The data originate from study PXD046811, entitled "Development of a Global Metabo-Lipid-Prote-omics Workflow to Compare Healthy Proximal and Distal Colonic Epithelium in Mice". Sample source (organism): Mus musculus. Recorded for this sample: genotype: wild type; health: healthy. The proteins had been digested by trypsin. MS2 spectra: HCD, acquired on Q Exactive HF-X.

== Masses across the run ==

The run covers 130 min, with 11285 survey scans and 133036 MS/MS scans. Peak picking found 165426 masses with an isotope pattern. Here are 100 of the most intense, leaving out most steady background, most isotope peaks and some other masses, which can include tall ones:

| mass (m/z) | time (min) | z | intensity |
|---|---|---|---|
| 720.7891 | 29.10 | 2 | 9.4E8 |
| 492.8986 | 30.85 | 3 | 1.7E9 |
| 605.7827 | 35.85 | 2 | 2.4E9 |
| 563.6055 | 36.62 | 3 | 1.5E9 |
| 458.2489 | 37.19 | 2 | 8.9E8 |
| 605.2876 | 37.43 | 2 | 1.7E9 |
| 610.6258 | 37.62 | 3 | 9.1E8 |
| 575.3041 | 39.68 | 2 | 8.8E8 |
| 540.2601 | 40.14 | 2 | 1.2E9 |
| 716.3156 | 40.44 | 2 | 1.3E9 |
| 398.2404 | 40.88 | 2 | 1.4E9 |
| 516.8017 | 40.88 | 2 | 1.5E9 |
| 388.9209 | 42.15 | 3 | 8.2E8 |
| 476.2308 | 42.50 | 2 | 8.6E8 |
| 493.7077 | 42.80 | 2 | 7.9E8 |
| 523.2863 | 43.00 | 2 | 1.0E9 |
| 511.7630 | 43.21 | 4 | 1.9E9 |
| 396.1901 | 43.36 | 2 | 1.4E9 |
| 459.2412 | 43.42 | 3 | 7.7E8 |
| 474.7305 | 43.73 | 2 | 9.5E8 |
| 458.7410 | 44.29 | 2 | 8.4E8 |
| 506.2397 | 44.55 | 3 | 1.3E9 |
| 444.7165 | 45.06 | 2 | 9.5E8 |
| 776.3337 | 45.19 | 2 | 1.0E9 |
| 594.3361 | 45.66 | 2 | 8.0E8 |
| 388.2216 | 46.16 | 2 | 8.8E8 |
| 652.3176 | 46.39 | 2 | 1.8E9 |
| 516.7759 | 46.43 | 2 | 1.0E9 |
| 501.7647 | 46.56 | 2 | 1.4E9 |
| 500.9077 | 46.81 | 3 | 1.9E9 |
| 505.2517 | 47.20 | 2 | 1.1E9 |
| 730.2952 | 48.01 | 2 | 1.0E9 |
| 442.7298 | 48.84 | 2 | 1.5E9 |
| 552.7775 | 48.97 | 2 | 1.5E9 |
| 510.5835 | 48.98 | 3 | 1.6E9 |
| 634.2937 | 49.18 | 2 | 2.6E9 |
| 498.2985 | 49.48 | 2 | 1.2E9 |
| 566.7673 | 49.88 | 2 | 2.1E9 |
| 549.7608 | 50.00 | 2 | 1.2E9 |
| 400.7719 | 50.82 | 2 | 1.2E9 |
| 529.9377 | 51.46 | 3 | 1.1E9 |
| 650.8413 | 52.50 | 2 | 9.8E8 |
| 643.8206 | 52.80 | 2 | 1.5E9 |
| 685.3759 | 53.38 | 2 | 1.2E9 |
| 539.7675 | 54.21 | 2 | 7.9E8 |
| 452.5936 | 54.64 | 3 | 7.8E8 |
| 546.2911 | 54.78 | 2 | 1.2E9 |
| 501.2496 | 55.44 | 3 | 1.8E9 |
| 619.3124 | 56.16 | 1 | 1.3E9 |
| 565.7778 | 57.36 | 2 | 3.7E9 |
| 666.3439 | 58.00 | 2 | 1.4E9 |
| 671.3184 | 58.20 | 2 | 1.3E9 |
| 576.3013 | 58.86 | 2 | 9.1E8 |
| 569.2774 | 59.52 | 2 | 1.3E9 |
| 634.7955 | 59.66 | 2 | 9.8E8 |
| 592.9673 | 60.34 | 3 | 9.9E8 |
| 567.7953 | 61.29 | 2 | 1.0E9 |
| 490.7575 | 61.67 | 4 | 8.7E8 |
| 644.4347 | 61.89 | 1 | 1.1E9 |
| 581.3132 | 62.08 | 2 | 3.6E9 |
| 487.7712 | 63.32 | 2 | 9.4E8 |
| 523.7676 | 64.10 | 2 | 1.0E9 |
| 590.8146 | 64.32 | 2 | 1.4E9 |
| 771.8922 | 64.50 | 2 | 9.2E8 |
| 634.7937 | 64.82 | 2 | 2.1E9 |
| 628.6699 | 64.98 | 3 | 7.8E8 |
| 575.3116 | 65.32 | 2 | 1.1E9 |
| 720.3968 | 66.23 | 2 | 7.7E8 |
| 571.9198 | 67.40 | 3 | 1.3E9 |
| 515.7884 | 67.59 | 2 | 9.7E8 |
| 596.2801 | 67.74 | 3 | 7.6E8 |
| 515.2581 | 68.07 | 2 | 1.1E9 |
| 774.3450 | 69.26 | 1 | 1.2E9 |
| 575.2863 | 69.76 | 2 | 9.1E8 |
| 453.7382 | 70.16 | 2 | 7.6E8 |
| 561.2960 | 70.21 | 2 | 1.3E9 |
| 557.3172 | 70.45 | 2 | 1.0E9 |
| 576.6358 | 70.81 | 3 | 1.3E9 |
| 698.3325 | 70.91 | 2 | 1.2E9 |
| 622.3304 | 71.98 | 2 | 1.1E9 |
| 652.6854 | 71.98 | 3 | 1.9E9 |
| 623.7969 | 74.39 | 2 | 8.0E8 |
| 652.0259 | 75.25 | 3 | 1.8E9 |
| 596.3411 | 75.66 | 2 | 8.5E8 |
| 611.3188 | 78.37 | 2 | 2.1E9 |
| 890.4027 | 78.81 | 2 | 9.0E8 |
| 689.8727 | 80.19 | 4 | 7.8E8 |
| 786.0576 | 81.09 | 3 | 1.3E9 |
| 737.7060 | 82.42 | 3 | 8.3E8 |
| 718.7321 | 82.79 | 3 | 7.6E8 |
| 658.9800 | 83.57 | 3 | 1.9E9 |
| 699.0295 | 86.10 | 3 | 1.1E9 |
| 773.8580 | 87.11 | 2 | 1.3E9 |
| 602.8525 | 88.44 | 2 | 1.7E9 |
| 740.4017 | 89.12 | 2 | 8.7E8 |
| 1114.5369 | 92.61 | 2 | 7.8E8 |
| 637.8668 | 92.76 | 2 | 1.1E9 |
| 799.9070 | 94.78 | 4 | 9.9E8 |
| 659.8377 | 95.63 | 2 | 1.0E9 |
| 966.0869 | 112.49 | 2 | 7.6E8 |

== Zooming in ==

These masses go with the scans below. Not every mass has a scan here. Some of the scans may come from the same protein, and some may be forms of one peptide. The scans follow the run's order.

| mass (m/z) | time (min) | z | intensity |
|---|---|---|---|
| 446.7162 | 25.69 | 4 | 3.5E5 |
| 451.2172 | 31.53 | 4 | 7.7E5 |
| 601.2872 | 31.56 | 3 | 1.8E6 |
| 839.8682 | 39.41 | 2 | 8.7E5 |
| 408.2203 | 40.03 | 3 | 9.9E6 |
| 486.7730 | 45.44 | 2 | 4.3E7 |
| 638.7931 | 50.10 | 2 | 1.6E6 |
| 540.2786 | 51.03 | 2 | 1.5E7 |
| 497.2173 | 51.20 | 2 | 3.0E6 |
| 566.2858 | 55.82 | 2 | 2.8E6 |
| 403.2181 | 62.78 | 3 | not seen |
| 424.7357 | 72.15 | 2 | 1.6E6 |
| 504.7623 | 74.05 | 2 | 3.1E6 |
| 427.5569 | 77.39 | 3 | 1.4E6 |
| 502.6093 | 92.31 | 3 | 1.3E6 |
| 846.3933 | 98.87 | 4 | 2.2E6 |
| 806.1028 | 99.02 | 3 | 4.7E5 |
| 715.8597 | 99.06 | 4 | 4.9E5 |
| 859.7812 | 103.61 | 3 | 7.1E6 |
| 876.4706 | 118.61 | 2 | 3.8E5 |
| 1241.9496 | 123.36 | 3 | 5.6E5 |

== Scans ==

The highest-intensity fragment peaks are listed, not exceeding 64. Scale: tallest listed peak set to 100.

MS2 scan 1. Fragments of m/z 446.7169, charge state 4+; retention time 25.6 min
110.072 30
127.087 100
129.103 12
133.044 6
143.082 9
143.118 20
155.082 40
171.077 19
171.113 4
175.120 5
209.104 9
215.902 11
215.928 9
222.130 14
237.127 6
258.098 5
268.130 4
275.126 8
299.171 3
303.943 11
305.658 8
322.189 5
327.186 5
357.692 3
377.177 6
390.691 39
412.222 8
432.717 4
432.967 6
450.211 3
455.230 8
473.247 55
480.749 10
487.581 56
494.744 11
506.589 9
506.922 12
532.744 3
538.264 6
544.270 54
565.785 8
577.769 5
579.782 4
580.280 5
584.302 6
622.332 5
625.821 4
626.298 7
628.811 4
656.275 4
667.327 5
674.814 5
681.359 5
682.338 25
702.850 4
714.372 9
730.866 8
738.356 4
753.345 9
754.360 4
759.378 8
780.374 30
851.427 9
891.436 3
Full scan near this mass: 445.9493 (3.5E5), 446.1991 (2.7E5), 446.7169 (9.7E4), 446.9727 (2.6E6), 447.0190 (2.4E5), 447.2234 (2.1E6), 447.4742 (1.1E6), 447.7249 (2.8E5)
Marked peaks:
m/z 110.072: H immonium
m/z 133.044: C(cam) immonium
m/z 143.118: a(2)
m/z 171.113: b(2)
m/z 175.120: y(1)
m/z 377.177: y(6)²⁺
m/z 450.211: y(11)³⁺
m/z 577.769: y(9)²⁺
m/z 626.298: y(10)²⁺
m/z 674.814: y(11)²⁺
m/z 753.345: y(6)
Rank 1: VAHQPPYTHPHC(cam)SPR
Confidence: 0.90

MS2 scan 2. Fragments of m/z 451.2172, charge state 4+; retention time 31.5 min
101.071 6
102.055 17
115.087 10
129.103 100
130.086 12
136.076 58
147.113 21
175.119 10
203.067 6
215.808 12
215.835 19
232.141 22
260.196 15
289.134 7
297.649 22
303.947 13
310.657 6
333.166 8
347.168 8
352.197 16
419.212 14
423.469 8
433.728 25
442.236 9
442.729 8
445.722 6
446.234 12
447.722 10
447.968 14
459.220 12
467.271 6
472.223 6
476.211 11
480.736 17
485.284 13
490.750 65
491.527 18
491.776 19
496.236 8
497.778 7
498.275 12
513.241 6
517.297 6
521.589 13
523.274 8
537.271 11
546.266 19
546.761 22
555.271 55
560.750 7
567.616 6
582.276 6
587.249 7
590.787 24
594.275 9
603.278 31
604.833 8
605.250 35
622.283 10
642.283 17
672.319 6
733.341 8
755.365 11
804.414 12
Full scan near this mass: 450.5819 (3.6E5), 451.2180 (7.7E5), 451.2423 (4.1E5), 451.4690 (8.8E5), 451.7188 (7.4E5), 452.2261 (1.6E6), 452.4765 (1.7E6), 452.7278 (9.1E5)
Marked peaks:
m/z 101.071: Q immonium
m/z 102.055: E immonium
m/z 136.076: Y immonium
m/z 175.119: y(1)
m/z 203.067: b(2)
m/z 347.168: b(6)²⁺
m/z 352.197: y(6)²⁺
m/z 433.728: y(7)²⁺
m/z 446.234: y(4)
m/z 459.220: b(4)
m/z 490.750: y(8)²⁺
m/z 546.266: y(9)-H2O²⁺
m/z 546.761: y(9)-NH3²⁺
m/z 555.271: y(9)²⁺
m/z 582.276: y(10)-NH3²⁺
m/z 590.787: y(10)²⁺
m/z 622.283: b(5)
m/z 672.319: y(11)²⁺
Rank 1: SDKQYAENYTRPSSR
Confidence: 0.99

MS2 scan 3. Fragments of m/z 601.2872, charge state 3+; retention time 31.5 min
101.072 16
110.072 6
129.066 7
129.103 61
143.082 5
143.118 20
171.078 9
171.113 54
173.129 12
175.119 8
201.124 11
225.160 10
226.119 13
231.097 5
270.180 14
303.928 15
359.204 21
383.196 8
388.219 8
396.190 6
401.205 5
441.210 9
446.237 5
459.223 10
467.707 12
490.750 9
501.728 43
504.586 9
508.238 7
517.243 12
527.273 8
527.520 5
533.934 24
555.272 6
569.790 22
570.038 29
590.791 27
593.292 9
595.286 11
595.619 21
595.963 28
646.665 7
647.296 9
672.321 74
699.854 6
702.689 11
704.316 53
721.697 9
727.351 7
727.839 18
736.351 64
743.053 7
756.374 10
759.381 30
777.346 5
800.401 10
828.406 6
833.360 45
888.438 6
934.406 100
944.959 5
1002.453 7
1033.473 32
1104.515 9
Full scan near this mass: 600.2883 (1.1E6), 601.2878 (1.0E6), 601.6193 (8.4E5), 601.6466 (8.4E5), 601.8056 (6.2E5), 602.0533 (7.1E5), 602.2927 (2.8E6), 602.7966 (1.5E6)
The same neutral mass as scan 2, at another charge and at about the same time. The peaks in common include scan 2's b(4), y(1), y(4), y(8)²⁺, y(9)²⁺, y(10)²⁺ and y(11)²⁺.
Marked peaks:
m/z 101.072: Q immonium
m/z 175.119: y(1)
m/z 441.210: b(4)-H2O
m/z 446.237: y(4)
m/z 459.223: b(4)
m/z 490.750: y(8)²⁺
m/z 533.934: y(13)³⁺
m/z 555.272: y(9)²⁺
m/z 590.791: y(10)²⁺
m/z 595.286: parent-H2O³⁺
m/z 595.619: parent-H2O³⁺ isotope
m/z 672.321: y(11)²⁺
m/z 727.839: y(12)-NH3²⁺
m/z 736.351: y(12)²⁺
m/z 800.401: y(13)²⁺
Rank 1: SDKQYAENYTRPSSR
Confidence: 0.99

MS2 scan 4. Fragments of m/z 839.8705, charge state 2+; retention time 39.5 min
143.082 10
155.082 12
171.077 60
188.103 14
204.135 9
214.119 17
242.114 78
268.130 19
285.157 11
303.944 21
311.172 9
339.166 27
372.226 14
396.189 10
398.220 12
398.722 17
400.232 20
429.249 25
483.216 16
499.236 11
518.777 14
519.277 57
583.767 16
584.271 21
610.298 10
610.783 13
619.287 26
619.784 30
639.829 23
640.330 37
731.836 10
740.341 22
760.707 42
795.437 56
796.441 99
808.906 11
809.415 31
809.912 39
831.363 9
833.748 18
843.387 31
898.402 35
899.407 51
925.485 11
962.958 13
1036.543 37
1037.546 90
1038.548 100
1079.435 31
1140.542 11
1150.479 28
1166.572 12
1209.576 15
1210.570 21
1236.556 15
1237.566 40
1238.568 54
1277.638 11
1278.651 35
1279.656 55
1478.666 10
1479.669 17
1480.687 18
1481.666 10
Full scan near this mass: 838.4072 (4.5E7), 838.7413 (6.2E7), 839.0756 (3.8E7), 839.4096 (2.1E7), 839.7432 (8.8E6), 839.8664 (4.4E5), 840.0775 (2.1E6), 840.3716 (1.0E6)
Marked peaks:
m/z 400.232: y(3)
m/z 831.363: parent-NH3²⁺
m/z 1079.435: y(10)
m/z 1150.479: y(11)
Rank 1: EGAASLAGSC(cam)GC(cam)GTPQR
Confidence: 0.60

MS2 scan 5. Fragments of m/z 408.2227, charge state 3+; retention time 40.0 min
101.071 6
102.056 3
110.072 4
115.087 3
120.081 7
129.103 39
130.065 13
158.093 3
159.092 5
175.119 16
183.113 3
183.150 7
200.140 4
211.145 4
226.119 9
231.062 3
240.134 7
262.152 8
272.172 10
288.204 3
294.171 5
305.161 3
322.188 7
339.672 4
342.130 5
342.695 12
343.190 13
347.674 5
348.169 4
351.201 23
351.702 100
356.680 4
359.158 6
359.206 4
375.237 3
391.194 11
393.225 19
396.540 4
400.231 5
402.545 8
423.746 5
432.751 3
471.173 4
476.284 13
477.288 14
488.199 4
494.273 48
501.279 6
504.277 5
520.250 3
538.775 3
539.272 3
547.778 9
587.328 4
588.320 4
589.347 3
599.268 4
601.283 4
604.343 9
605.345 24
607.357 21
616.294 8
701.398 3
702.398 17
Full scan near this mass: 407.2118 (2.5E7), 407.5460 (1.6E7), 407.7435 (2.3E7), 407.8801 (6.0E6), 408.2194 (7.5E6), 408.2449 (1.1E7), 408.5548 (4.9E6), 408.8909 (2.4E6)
Marked peaks:
m/z 102.056: E immonium
m/z 120.081: F immonium
m/z 158.093: y(1)-NH3
m/z 175.119: y(1)
m/z 226.119: b(2)-H2O
m/z 305.161: y(2)-NH3
m/z 322.188: y(2)
m/z 342.130: b(3)-NH3
m/z 356.680: b(6)-NH3²⁺
m/z 359.158: b(3)
m/z 393.225: y(3)
m/z 402.545: parent-NH3³⁺
m/z 423.746: y(7)-H2O²⁺
m/z 432.751: y(7)²⁺
m/z 471.173: b(4)-NH3
m/z 488.199: b(4)
m/z 494.273: y(4)
m/z 538.775: y(9)-H2O²⁺
m/z 539.272: y(9)-H2O²⁺ isotope
m/z 547.778: y(9)²⁺
m/z 589.347: y(5)-H2O
m/z 599.268: b(5)-NH3
m/z 607.357: y(5)
m/z 616.294: b(5)
Rank 1: KDDEKLTAFR
Confidence: 0.90
Likely also present: LPQTLSR (2+), giving b(2) 211.145, y(2) 262.152, y(3) 375.237, y(4) 476.284, y(5) 604.343, y(6) 701.398

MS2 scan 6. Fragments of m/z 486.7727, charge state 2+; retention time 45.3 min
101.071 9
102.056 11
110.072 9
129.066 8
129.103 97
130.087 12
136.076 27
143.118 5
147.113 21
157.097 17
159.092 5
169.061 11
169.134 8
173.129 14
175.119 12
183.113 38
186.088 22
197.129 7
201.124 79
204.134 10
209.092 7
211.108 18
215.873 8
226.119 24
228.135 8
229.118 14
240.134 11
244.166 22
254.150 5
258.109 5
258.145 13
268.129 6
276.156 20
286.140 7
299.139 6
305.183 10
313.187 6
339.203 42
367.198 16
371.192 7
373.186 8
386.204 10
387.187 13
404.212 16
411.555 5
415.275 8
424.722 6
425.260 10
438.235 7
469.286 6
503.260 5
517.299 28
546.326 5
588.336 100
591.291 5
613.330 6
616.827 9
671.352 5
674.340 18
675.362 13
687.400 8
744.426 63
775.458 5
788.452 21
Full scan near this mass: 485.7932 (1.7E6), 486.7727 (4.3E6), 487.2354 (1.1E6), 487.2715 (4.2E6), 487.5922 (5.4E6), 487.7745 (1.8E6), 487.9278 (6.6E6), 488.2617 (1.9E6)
Marked peaks:
m/z 101.071: Q immonium
m/z 102.056: a(1)
m/z 129.103: y(1)-H2O
m/z 130.087: y(1)-NH3
m/z 147.113: y(1)
m/z 157.097: internal VG
m/z 201.124: a(2)
m/z 211.108: b(2)-H2O
m/z 228.135: internal GVA
m/z 229.118: b(2)
m/z 258.109: internal QE
m/z 258.145: a(3)
m/z 268.129: b(3)-H2O
m/z 276.156: y(2)
m/z 286.140: b(3)
m/z 313.187: internal ALQ
m/z 367.198: b(4)-H2O
m/z 371.192: internal LQE
m/z 386.204: y(3)-H2O
m/z 387.187: y(3)-NH3
m/z 404.212: y(3)
m/z 438.235: b(5)-H2O
m/z 517.299: y(4)
m/z 588.336: y(5)
m/z 687.400: y(6)
m/z 744.426: y(7)
Rank 1: EVGVALQEK
Confidence: 0.99

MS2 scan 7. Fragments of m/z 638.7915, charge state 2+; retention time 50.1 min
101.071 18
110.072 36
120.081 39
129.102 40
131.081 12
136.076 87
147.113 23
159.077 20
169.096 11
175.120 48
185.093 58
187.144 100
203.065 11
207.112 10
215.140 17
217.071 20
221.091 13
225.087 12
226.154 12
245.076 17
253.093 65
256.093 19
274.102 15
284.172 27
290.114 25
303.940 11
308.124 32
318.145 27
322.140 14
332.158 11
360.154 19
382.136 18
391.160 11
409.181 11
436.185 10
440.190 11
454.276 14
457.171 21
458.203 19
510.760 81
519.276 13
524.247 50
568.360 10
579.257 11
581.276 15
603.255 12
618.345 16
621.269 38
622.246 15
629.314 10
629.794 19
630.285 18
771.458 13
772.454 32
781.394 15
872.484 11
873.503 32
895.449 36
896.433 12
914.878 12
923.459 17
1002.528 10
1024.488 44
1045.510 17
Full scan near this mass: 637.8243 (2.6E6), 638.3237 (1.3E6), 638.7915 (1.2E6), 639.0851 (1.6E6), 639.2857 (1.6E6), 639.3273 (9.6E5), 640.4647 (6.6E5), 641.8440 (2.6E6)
Marked peaks:
m/z 110.072: H immonium
m/z 136.076: Y immonium
m/z 175.120: y(1)
m/z 253.093: b(2)
m/z 382.136: b(3)
m/z 519.276: y(4)
m/z 581.276: y(9)²⁺
m/z 618.345: y(5)
m/z 629.794: parent-H2O²⁺
m/z 630.285: parent-NH3²⁺
m/z 781.394: y(6)
m/z 895.449: y(7)
m/z 1024.488: y(8)
Rank 1: DHENYVAC(cam)LR
Confidence: 0.99

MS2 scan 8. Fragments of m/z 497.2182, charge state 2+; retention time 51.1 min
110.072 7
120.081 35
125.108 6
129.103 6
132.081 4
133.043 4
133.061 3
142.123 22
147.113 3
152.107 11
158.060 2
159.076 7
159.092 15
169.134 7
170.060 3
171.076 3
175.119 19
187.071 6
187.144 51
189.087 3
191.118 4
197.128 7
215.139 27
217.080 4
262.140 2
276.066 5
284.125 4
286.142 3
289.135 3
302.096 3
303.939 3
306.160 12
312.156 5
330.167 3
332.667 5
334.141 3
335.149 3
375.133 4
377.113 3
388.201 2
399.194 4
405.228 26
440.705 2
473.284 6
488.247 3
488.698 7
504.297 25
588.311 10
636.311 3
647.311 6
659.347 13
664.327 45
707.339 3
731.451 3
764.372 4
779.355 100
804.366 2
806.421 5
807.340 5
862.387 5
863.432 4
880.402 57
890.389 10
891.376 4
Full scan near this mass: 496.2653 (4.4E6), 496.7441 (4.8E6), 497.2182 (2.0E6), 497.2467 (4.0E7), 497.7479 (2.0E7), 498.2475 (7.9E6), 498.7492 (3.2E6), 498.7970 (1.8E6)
Marked peaks:
m/z 110.072: H immonium
m/z 120.081: F immonium
m/z 129.103: y(1)-H2O
m/z 133.043: C(cam) immonium
m/z 147.113: y(1)
m/z 159.092: W immonium
m/z 262.140: y(2)
m/z 399.194: y(3)
m/z 488.698: parent-NH3²⁺
m/z 647.311: y(5)
m/z 807.340: y(6)
Rank 1: WC(cam)TFHDK
Confidence: 0.75

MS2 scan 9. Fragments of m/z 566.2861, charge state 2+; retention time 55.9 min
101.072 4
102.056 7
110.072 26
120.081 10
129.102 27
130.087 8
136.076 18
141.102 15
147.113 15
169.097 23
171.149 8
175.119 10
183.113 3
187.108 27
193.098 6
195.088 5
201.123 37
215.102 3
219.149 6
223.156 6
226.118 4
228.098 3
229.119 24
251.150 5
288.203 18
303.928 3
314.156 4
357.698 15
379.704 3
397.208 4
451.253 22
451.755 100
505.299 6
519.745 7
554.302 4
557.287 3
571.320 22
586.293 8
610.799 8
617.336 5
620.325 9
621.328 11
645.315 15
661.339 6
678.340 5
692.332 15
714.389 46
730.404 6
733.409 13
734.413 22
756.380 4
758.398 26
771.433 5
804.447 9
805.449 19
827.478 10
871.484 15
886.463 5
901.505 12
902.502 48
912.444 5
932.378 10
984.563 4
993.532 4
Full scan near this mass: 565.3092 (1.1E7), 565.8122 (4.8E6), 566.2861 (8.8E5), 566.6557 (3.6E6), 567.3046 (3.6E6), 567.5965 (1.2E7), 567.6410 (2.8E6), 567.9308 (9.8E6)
Marked peaks:
m/z 102.056: E immonium
m/z 175.119: y(1)
m/z 228.098: b(3)-H2O
m/z 288.203: y(2)
m/z 571.320: y(5)
m/z 771.433: y(7)
m/z 886.463: y(8)
Rank 1: SSADSLPGELR
Confidence: 0.90
Likely also present: VEPAIDTSGIK (2+), giving y(1) 147.113, b(2) 229.119, b(4) 397.208, y(5) 505.299, y(6) 620.325, y(7) 733.409, y(8) 804.447, y(9) 901.505

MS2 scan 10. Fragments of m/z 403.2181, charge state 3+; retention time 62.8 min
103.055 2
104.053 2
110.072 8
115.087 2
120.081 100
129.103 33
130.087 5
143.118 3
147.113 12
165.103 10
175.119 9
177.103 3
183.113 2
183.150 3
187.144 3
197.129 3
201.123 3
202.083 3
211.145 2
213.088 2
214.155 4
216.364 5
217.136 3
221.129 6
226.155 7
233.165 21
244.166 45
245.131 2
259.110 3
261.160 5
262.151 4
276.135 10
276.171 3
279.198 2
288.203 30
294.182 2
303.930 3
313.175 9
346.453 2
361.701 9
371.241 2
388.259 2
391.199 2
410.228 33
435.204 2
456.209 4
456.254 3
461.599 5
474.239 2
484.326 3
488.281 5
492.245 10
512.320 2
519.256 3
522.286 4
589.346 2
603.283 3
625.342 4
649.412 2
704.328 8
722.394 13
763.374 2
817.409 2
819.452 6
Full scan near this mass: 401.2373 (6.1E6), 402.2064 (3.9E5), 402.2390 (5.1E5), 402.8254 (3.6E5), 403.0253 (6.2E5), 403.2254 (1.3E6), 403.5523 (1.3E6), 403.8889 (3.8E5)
Marked peaks:
m/z 120.081: F immonium
m/z 129.103: y(1)-H2O
m/z 130.087: y(1)-NH3
m/z 147.113: y(1)
m/z 226.155: y(2)-H2O
m/z 233.165: a(2)
m/z 244.166: y(2)
m/z 261.160: b(2)
m/z 391.199: internal FKD
m/z 456.209: internal KDPD
m/z 492.245: internal TFKD
Rank 1: FLTFKDPDPK
Confidence: 0.90
Likely also present: FQIPPHAELR (3+), giving y(1) 175.119, b(2) 276.135, y(2) 288.203, y(4) 488.281, y(5) 625.342, y(6) 722.394, y(7) 819.452

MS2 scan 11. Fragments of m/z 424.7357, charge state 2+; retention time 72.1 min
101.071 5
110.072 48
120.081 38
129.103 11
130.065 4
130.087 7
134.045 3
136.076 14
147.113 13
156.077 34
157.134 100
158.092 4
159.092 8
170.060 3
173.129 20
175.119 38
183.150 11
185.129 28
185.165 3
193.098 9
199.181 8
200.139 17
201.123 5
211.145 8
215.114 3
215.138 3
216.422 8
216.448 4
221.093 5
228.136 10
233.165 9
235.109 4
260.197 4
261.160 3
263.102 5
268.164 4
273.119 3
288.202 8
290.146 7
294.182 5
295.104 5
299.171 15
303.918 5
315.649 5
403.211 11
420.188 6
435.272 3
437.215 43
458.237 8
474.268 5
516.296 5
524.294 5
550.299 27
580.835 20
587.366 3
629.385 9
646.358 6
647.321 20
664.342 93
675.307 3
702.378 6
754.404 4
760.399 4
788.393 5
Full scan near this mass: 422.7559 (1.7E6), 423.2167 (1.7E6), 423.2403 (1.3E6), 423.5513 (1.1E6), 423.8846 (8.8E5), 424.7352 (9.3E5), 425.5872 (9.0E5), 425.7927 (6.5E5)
Marked peaks:
m/z 120.081: F immonium
m/z 157.134: a(2)
m/z 158.092: y(1)-NH3
m/z 175.119: y(1)
m/z 185.129: b(2)
m/z 200.139: internal LN-CO
m/z 228.136: internal LN
m/z 233.165: internal IF-CO
m/z 235.109: internal FD-CO
m/z 261.160: internal IF
m/z 263.102: internal FD
m/z 273.119: y(2)-NH3
m/z 290.146: y(2)
m/z 299.171: b(3)
m/z 420.188: y(3)-NH3
m/z 437.215: y(3)
m/z 550.299: y(4)
m/z 647.321: y(5)-NH3
m/z 664.342: y(5)
m/z 760.399: y(6)-NH3
Rank 1: ALNIFDR
Confidence: 0.99

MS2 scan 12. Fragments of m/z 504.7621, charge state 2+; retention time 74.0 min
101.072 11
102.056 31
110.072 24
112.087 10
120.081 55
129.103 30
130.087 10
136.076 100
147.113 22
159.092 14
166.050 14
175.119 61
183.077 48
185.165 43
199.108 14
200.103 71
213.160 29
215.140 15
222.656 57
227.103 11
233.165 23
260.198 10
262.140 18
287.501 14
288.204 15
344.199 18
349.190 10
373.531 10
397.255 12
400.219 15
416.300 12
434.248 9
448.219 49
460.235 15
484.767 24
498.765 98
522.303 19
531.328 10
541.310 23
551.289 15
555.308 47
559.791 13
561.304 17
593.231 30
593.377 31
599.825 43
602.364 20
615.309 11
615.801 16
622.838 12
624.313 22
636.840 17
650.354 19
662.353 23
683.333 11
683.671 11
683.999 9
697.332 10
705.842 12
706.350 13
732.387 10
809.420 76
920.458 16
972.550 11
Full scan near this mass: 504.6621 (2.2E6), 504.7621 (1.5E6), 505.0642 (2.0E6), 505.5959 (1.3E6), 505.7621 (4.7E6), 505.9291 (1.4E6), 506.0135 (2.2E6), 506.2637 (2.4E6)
Marked peaks:
m/z 101.072: Q immonium
m/z 120.081: F immonium
m/z 129.103: y(1)-H2O
m/z 130.087: y(1)-NH3
m/z 147.113: y(1)
m/z 159.092: W immonium
m/z 183.077: b(2)-NH3
m/z 200.103: b(2)
m/z 262.140: y(2)
m/z 448.219: b(4)
m/z 460.235: y(7)-H2O²⁺
m/z 561.304: b(5)
m/z 662.353: y(5)
m/z 809.420: y(6)
m/z 920.458: y(7)-NH3
Rank 1: AQFTIWDK
Confidence: 0.99
Likely also present: VLTPEEQLADKLR (3+), giving y(1) 175.119, b(2) 213.160, y(2) 288.204, y(3) 416.300, y(4) 531.328, y(5) 602.364, y(8) 972.550

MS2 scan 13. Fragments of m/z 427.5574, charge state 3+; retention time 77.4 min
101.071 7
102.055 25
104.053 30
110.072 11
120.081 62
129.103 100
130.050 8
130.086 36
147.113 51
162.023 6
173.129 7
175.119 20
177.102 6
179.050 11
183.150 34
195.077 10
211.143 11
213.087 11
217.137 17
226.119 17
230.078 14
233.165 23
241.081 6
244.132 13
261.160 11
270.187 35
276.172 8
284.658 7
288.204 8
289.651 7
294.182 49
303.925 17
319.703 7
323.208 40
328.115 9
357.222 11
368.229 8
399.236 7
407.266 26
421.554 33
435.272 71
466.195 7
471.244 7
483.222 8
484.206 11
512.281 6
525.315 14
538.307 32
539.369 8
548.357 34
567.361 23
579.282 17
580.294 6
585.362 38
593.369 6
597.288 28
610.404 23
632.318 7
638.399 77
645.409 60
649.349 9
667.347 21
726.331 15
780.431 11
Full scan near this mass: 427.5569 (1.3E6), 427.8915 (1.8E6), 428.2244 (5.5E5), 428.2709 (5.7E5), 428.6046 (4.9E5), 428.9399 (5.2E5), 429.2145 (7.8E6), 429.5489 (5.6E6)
Marked peaks:
m/z 101.071: a(1)
m/z 102.055: E immonium
m/z 104.053: M immonium
m/z 120.081: F immonium
m/z 129.103: y(1)-H2O
m/z 130.086: y(1)-NH3
m/z 147.113: y(1)
m/z 241.081: b(2)-NH3
m/z 276.172: y(2)-H2O
m/z 294.182: y(2)
m/z 407.266: y(3)
m/z 421.554: parent-H2O³⁺
m/z 483.222: b(4)-H2O
m/z 484.206: b(4)-NH3
m/z 512.281: y(8)²⁺
m/z 538.307: y(4)
m/z 597.288: b(5)-NH3
m/z 667.347: y(5)
m/z 726.331: b(6)-NH3
m/z 780.431: y(6)
Rank 1: QEDKLEMLFK
Confidence: 0.99
Likely also present: ISRPIAPIFIR (3+), giving y(1) 175.119, y(2) 288.204, b(3) 357.222, y(3) 435.272, y(4) 548.357, b(5) 567.361, b(6) 638.399, y(5) 645.409

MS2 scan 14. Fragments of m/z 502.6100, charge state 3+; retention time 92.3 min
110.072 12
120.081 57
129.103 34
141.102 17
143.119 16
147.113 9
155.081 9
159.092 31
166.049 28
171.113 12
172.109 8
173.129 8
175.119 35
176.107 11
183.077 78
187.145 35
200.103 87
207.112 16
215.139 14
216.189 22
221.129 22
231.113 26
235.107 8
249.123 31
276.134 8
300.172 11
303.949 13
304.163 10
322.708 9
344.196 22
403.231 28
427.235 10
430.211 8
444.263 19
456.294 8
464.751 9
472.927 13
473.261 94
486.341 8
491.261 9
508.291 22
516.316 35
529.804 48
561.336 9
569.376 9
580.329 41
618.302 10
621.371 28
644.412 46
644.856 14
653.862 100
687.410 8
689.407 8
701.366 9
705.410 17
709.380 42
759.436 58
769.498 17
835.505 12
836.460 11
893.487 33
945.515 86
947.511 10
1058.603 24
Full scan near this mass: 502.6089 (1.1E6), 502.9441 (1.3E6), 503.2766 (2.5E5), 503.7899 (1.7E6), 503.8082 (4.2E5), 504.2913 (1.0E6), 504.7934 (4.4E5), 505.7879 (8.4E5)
Compared with scan 12, this peptide measures about 497.30 Da heavier. Recurring here: scan 12's b(2). Shifted by that mass: scan 12's y(1) to 644.412 (y(5) here), y(2) to 759.436 (y(6) here).
Marked peaks:
m/z 120.081: F immonium
m/z 159.092: W immonium
m/z 172.109: a(2)
m/z 175.119: y(1)
m/z 183.077: b(2)-NH3
m/z 187.145: internal TI-CO
m/z 200.103: b(2)
m/z 215.139: internal TI
m/z 221.129: internal FT-CO
m/z 231.113: internal FT-H2O
m/z 249.123: internal FT
m/z 276.134: internal QF
m/z 300.172: internal IW
m/z 304.163: y(2)
m/z 322.708: y(5)²⁺
m/z 403.231: y(3)
m/z 430.211: b(4)-H2O
m/z 464.751: y(7)-NH3²⁺
m/z 473.261: y(7)²⁺
m/z 516.316: y(4)
m/z 529.804: y(8)²⁺
m/z 580.329: y(9)²⁺
m/z 644.412: y(5)
m/z 644.856: y(10)-H2O²⁺
m/z 653.862: y(10)²⁺
m/z 709.380: y(11)-NH3²⁺
m/z 759.436: y(6)
m/z 945.515: y(7)
m/z 1058.603: y(8)
Rank 1: AQFTIWDKLVER
Confidence: 0.99

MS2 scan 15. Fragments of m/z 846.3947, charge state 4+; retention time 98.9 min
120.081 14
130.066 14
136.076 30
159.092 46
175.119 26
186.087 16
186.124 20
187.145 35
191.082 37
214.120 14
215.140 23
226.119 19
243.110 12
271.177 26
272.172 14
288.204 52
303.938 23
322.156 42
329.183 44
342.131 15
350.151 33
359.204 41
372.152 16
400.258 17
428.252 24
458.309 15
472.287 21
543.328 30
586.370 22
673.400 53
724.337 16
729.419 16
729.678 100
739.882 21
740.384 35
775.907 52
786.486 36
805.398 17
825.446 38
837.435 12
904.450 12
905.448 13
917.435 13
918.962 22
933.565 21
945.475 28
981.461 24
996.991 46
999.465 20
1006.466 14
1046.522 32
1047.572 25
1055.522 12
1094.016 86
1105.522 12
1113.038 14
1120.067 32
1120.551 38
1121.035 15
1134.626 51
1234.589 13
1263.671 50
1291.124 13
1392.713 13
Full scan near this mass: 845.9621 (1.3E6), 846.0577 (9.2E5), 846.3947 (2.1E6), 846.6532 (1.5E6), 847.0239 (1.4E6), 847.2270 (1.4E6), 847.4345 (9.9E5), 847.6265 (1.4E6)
Marked peaks:
m/z 120.081: F immonium
m/z 159.092: W immonium
m/z 175.119: y(1)
m/z 243.110: b(2)
m/z 272.172: y(2)
m/z 359.204: y(3)
m/z 372.152: b(3)
m/z 472.287: y(4)
m/z 543.328: y(5)
m/z 805.398: b(14)²⁺
m/z 904.450: b(8)
m/z 905.448: b(8) isotope
m/z 945.475: y(8)
m/z 999.465: b(17)²⁺
Rank 1: NQEIPHKGAFC(cam)DLVWSDPEDVDTWAISPR
Confidence: 0.90
Likely also present: TLNVESNFISGAGILR (2+), giving b(2) 215.140, y(2) 288.204, b(3) 329.183, b(4) 428.252, y(4) 458.309, y(6) 586.370, y(7) 673.400, y(8) 786.486, y(11) 1134.626, y(12) 1263.671

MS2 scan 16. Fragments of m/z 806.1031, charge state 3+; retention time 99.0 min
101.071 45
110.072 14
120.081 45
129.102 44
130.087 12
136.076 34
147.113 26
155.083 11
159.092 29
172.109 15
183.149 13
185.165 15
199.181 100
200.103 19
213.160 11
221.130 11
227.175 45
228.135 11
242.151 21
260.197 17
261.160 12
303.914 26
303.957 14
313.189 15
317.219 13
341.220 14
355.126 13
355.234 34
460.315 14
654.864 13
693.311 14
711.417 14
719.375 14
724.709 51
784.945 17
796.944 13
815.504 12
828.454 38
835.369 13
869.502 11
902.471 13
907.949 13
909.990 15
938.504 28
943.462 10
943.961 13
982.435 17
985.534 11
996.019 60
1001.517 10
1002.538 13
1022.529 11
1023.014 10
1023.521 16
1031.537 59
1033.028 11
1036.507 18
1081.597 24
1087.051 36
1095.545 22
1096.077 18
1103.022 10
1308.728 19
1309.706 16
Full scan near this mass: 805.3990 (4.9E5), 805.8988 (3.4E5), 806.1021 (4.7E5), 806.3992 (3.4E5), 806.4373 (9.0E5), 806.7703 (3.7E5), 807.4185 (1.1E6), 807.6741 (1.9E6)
Marked peaks:
m/z 101.071: Q immonium
m/z 110.072: H immonium
m/z 120.081: F immonium
m/z 129.102: y(1)-H2O
m/z 130.087: y(1)-NH3
m/z 136.076: Y immonium
m/z 147.113: y(1)
m/z 172.109: internal QA-CO
m/z 199.181: a(2)
m/z 200.103: internal QA
m/z 227.175: b(2)
m/z 228.135: internal IN
m/z 242.151: internal IQ
m/z 260.197: y(2)
m/z 261.160: internal FI
m/z 313.189: internal IQA
m/z 341.220: internal INI
m/z 355.234: b(3)
m/z 460.315: y(4)
m/z 654.864: y(12)²⁺
m/z 711.417: y(13)²⁺
m/z 784.945: y(14)²⁺
m/z 815.504: y(8)
m/z 828.454: y(15)²⁺
m/z 909.990: y(16)²⁺
m/z 938.504: y(17)²⁺
m/z 996.019: y(18)²⁺
m/z 1023.014: y(19)-NH3²⁺
m/z 1023.521: y(19)-NH3²⁺ isotope
m/z 1031.537: y(19)²⁺
m/z 1081.597: y(10)
m/z 1087.051: y(20)-NH3²⁺
m/z 1308.728: y(12)
Rank 1: IIQAN(deam)GYSFINIEHGQAVSLLK
Confidence: 0.99

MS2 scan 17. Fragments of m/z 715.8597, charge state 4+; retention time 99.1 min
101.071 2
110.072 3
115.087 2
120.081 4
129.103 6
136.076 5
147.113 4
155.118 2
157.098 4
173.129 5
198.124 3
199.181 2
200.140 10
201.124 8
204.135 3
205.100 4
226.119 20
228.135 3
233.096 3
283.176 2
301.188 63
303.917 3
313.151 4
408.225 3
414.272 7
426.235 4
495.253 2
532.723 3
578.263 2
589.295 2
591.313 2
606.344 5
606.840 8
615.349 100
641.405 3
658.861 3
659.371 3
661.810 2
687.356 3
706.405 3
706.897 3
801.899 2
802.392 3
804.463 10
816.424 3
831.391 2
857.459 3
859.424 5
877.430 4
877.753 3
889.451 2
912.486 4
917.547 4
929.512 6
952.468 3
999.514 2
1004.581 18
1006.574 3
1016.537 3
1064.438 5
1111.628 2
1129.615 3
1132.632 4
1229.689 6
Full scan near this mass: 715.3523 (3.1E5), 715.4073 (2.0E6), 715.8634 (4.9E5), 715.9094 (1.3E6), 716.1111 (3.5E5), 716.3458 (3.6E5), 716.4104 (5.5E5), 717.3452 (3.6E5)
Marked peaks:
m/z 101.071: Q immonium
m/z 110.072: H immonium
m/z 120.081: F immonium
m/z 129.103: y(1)-H2O
m/z 147.113: y(1)
m/z 200.140: a(2)
m/z 228.135: b(2)
m/z 301.188: a(3)
m/z 532.723: y(9)²⁺
m/z 578.263: y(5)
m/z 1064.438: y(9)
Rank 1: NITVLFLHC(cam)NKLETLPEEMGDMQK
Confidence: 0.60
Likely also present: LSPQSIYNLLPGK (2+), giving b(2) 201.124, y(2) 204.135, y(4) 414.272, b(4) 426.235, y(6) 641.405, y(7) 804.463, y(8) 917.547, y(9) 1004.581, b(9) 1016.537, y(11) 1229.689

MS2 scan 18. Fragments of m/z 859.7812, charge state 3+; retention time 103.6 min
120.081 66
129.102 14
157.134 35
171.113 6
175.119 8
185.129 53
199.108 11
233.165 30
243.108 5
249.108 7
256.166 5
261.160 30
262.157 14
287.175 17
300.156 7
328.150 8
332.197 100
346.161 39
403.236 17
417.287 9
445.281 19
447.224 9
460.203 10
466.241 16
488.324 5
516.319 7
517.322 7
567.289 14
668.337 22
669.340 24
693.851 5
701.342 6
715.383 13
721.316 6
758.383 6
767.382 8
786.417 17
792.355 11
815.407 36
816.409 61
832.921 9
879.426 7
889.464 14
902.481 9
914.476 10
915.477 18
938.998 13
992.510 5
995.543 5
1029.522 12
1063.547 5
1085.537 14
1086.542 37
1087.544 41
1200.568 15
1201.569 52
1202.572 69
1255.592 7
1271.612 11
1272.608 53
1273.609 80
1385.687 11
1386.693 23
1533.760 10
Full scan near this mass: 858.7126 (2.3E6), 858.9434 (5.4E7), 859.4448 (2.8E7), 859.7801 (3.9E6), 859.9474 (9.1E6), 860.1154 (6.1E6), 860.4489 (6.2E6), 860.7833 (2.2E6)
Marked peaks:
m/z 120.081: F immonium
m/z 249.108: y(2)
m/z 328.150: y(3)-H2O
m/z 346.161: y(3)
m/z 460.203: y(4)
m/z 701.342: y(6)
m/z 715.383: b(6)
m/z 786.417: b(7)
m/z 832.921: b(14)²⁺
m/z 889.464: b(15)²⁺
m/z 938.998: b(16)²⁺
m/z 995.543: b(17)²⁺
Rank 1: KNEIMVAPDKDYFLIVIQNPTE
Confidence: 0.90

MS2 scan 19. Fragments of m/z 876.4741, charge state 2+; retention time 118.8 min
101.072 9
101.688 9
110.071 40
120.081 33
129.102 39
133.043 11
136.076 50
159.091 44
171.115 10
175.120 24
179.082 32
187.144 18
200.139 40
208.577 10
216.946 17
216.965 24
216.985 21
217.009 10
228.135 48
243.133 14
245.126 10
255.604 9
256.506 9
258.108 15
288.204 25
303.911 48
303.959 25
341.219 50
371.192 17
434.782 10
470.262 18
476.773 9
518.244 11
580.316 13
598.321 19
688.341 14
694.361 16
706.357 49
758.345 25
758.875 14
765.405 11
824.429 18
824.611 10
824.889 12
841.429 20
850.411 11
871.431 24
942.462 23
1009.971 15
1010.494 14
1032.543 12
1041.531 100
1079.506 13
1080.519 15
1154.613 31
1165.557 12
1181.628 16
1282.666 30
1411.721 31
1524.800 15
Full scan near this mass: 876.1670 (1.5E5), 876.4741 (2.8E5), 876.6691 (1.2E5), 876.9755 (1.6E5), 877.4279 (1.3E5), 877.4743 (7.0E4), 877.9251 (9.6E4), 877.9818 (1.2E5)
Marked peaks:
m/z 101.072: Q immonium
m/z 136.076: Y immonium
m/z 175.120: y(1)
m/z 200.139: a(2)
m/z 228.135: b(2)
m/z 243.133: internal IE
m/z 258.108: internal EQ
m/z 341.219: b(3)
m/z 371.192: internal IEQ
m/z 470.262: b(4)
m/z 580.316: b(5)-H2O
m/z 598.321: b(5)
m/z 706.357: y(11)²⁺
m/z 758.345: y(5)
m/z 871.431: y(6)
m/z 1041.531: y(8)
m/z 1154.613: y(9)
m/z 1282.666: y(10)
m/z 1411.721: y(11)
m/z 1524.800: y(12)
Rank 1: NLIEQIGLLYQEYR
Confidence: 0.99

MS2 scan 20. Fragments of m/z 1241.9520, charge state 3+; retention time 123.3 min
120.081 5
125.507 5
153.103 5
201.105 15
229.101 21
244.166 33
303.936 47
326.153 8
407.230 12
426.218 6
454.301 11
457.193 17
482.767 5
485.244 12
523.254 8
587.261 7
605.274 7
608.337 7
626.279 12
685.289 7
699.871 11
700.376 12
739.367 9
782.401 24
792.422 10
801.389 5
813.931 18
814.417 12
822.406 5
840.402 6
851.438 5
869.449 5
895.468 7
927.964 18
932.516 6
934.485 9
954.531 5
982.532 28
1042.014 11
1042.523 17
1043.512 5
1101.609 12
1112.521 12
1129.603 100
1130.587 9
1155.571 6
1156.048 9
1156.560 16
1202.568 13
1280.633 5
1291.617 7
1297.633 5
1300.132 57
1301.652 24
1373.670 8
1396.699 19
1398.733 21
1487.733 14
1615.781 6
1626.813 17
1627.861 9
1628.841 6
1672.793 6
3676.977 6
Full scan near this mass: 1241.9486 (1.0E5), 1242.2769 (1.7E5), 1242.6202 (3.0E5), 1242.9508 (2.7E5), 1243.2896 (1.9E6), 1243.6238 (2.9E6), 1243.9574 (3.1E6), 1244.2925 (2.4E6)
Marked peaks:
m/z 120.081: F immonium
m/z 244.166: y(2)
m/z 326.153: internal PMP
m/z 454.301: y(4)
m/z 457.193: internal PMPM
m/z 523.254: internal PVGGPD
m/z 587.261: b(8)-H2O
m/z 605.274: b(8)
m/z 685.289: internal PMPMPM
m/z 699.871: y(13)²⁺
m/z 700.376: y(13)²⁺ isotope
m/z 801.389: b(10)
m/z 813.931: y(15)²⁺
m/z 840.402: b(11)-H2O
m/z 927.964: y(17)²⁺
m/z 932.516: y(8)
m/z 1042.014: y(19)²⁺
m/z 1042.523: y(19)²⁺ isotope
m/z 1297.633: b(16)
m/z 1396.699: b(17)
m/z 1398.733: y(13)
m/z 1626.813: y(15)
Rank 1: GGGGGFTAPVGGPDGIVPM(ox)PMPMPMPSPNAPFAYPLPK via the M+1 peak
Confidence: 0.50
Competing matches: GGGGGFTAPVGGPDGIVP(ox)MPMPMPMPSPNAPFAYPLPK via the M+1 peak, 0.30
Positional isomers that this scan does not fully resolve.

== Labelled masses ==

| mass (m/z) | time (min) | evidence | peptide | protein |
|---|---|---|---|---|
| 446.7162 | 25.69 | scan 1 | VAHQPPYTHPHC(cam)SPR | Erbin |
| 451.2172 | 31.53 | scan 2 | SDKQYAENYTRPSSR | Lrrfip2 |
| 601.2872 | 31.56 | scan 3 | SDKQYAENYTRPSSR | Lrrfip2 |
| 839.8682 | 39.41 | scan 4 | EGAASLAGSC(cam)GC(cam)GTPQR (uncertain) | Sumf1, if the peptide is right |
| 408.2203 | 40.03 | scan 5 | KDDEKLTAFR | Ndufb1 |
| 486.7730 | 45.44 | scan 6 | EVGVALQEK | Akr1b1 |
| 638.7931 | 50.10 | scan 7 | DHENYVAC(cam)LR | Sgsm3 |
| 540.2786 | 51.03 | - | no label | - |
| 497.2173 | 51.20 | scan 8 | WC(cam)TFHDK (uncertain) | Akr1b1, if the peptide is right |
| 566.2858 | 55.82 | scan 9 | SSADSLPGELR | a variant or close relative of Ncoa5 |
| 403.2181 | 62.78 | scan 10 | FLTFKDPDPK | Mrpl39 |
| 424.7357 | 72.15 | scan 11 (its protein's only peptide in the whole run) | ALNIFDR | Ndufaf5 (rests on one peptide) |
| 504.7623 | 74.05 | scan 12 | AQFTIWDK | Mrpl39 |
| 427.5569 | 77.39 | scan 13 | QEDKLEMLFK | Sec24c |
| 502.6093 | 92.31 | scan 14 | AQFTIWDKLVER | Mrpl39 |
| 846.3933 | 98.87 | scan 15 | NQEIPHKGAFC(cam)DLVWSDPEDVDTWAISPR | Ppp6c |
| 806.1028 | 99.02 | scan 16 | IIQAN(deam)GYSFINIEHGQAVSLLK | Erbin |
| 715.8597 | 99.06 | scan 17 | NITVLFLHC(cam)NKLETLPEEMGDMQK (uncertain) | Erbin, if the peptide is right |
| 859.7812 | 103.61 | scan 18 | KNEIMVAPDKDYFLIVIQNPTE | Dynlrb1 |
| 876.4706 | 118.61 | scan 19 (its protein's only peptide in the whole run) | NLIEQIGLLYQEYR | Ngef (rests on one peptide) |
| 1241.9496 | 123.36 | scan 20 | GGGGGFTAPVGGPDGIVPM(ox)PMPMPMPSPNAPFAYPLPK via the M+1 peak (uncertain) | Ist1, if the peptide is right |

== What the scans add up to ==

- Scans 1 and 16: 2 peptides of Erbin (Erbin, Q80TH2). These scans cover residues 1288-1302 and 1365-1386 of its 1402 residues. Scan 17 may belong here too.
- Scans 10, 12 and 14: 3 peptides of Large ribosomal subunit protein mL39 (Mrpl39, Q9JKF7). These scans cover residues 124-133 and 305-316 of its 336 residues.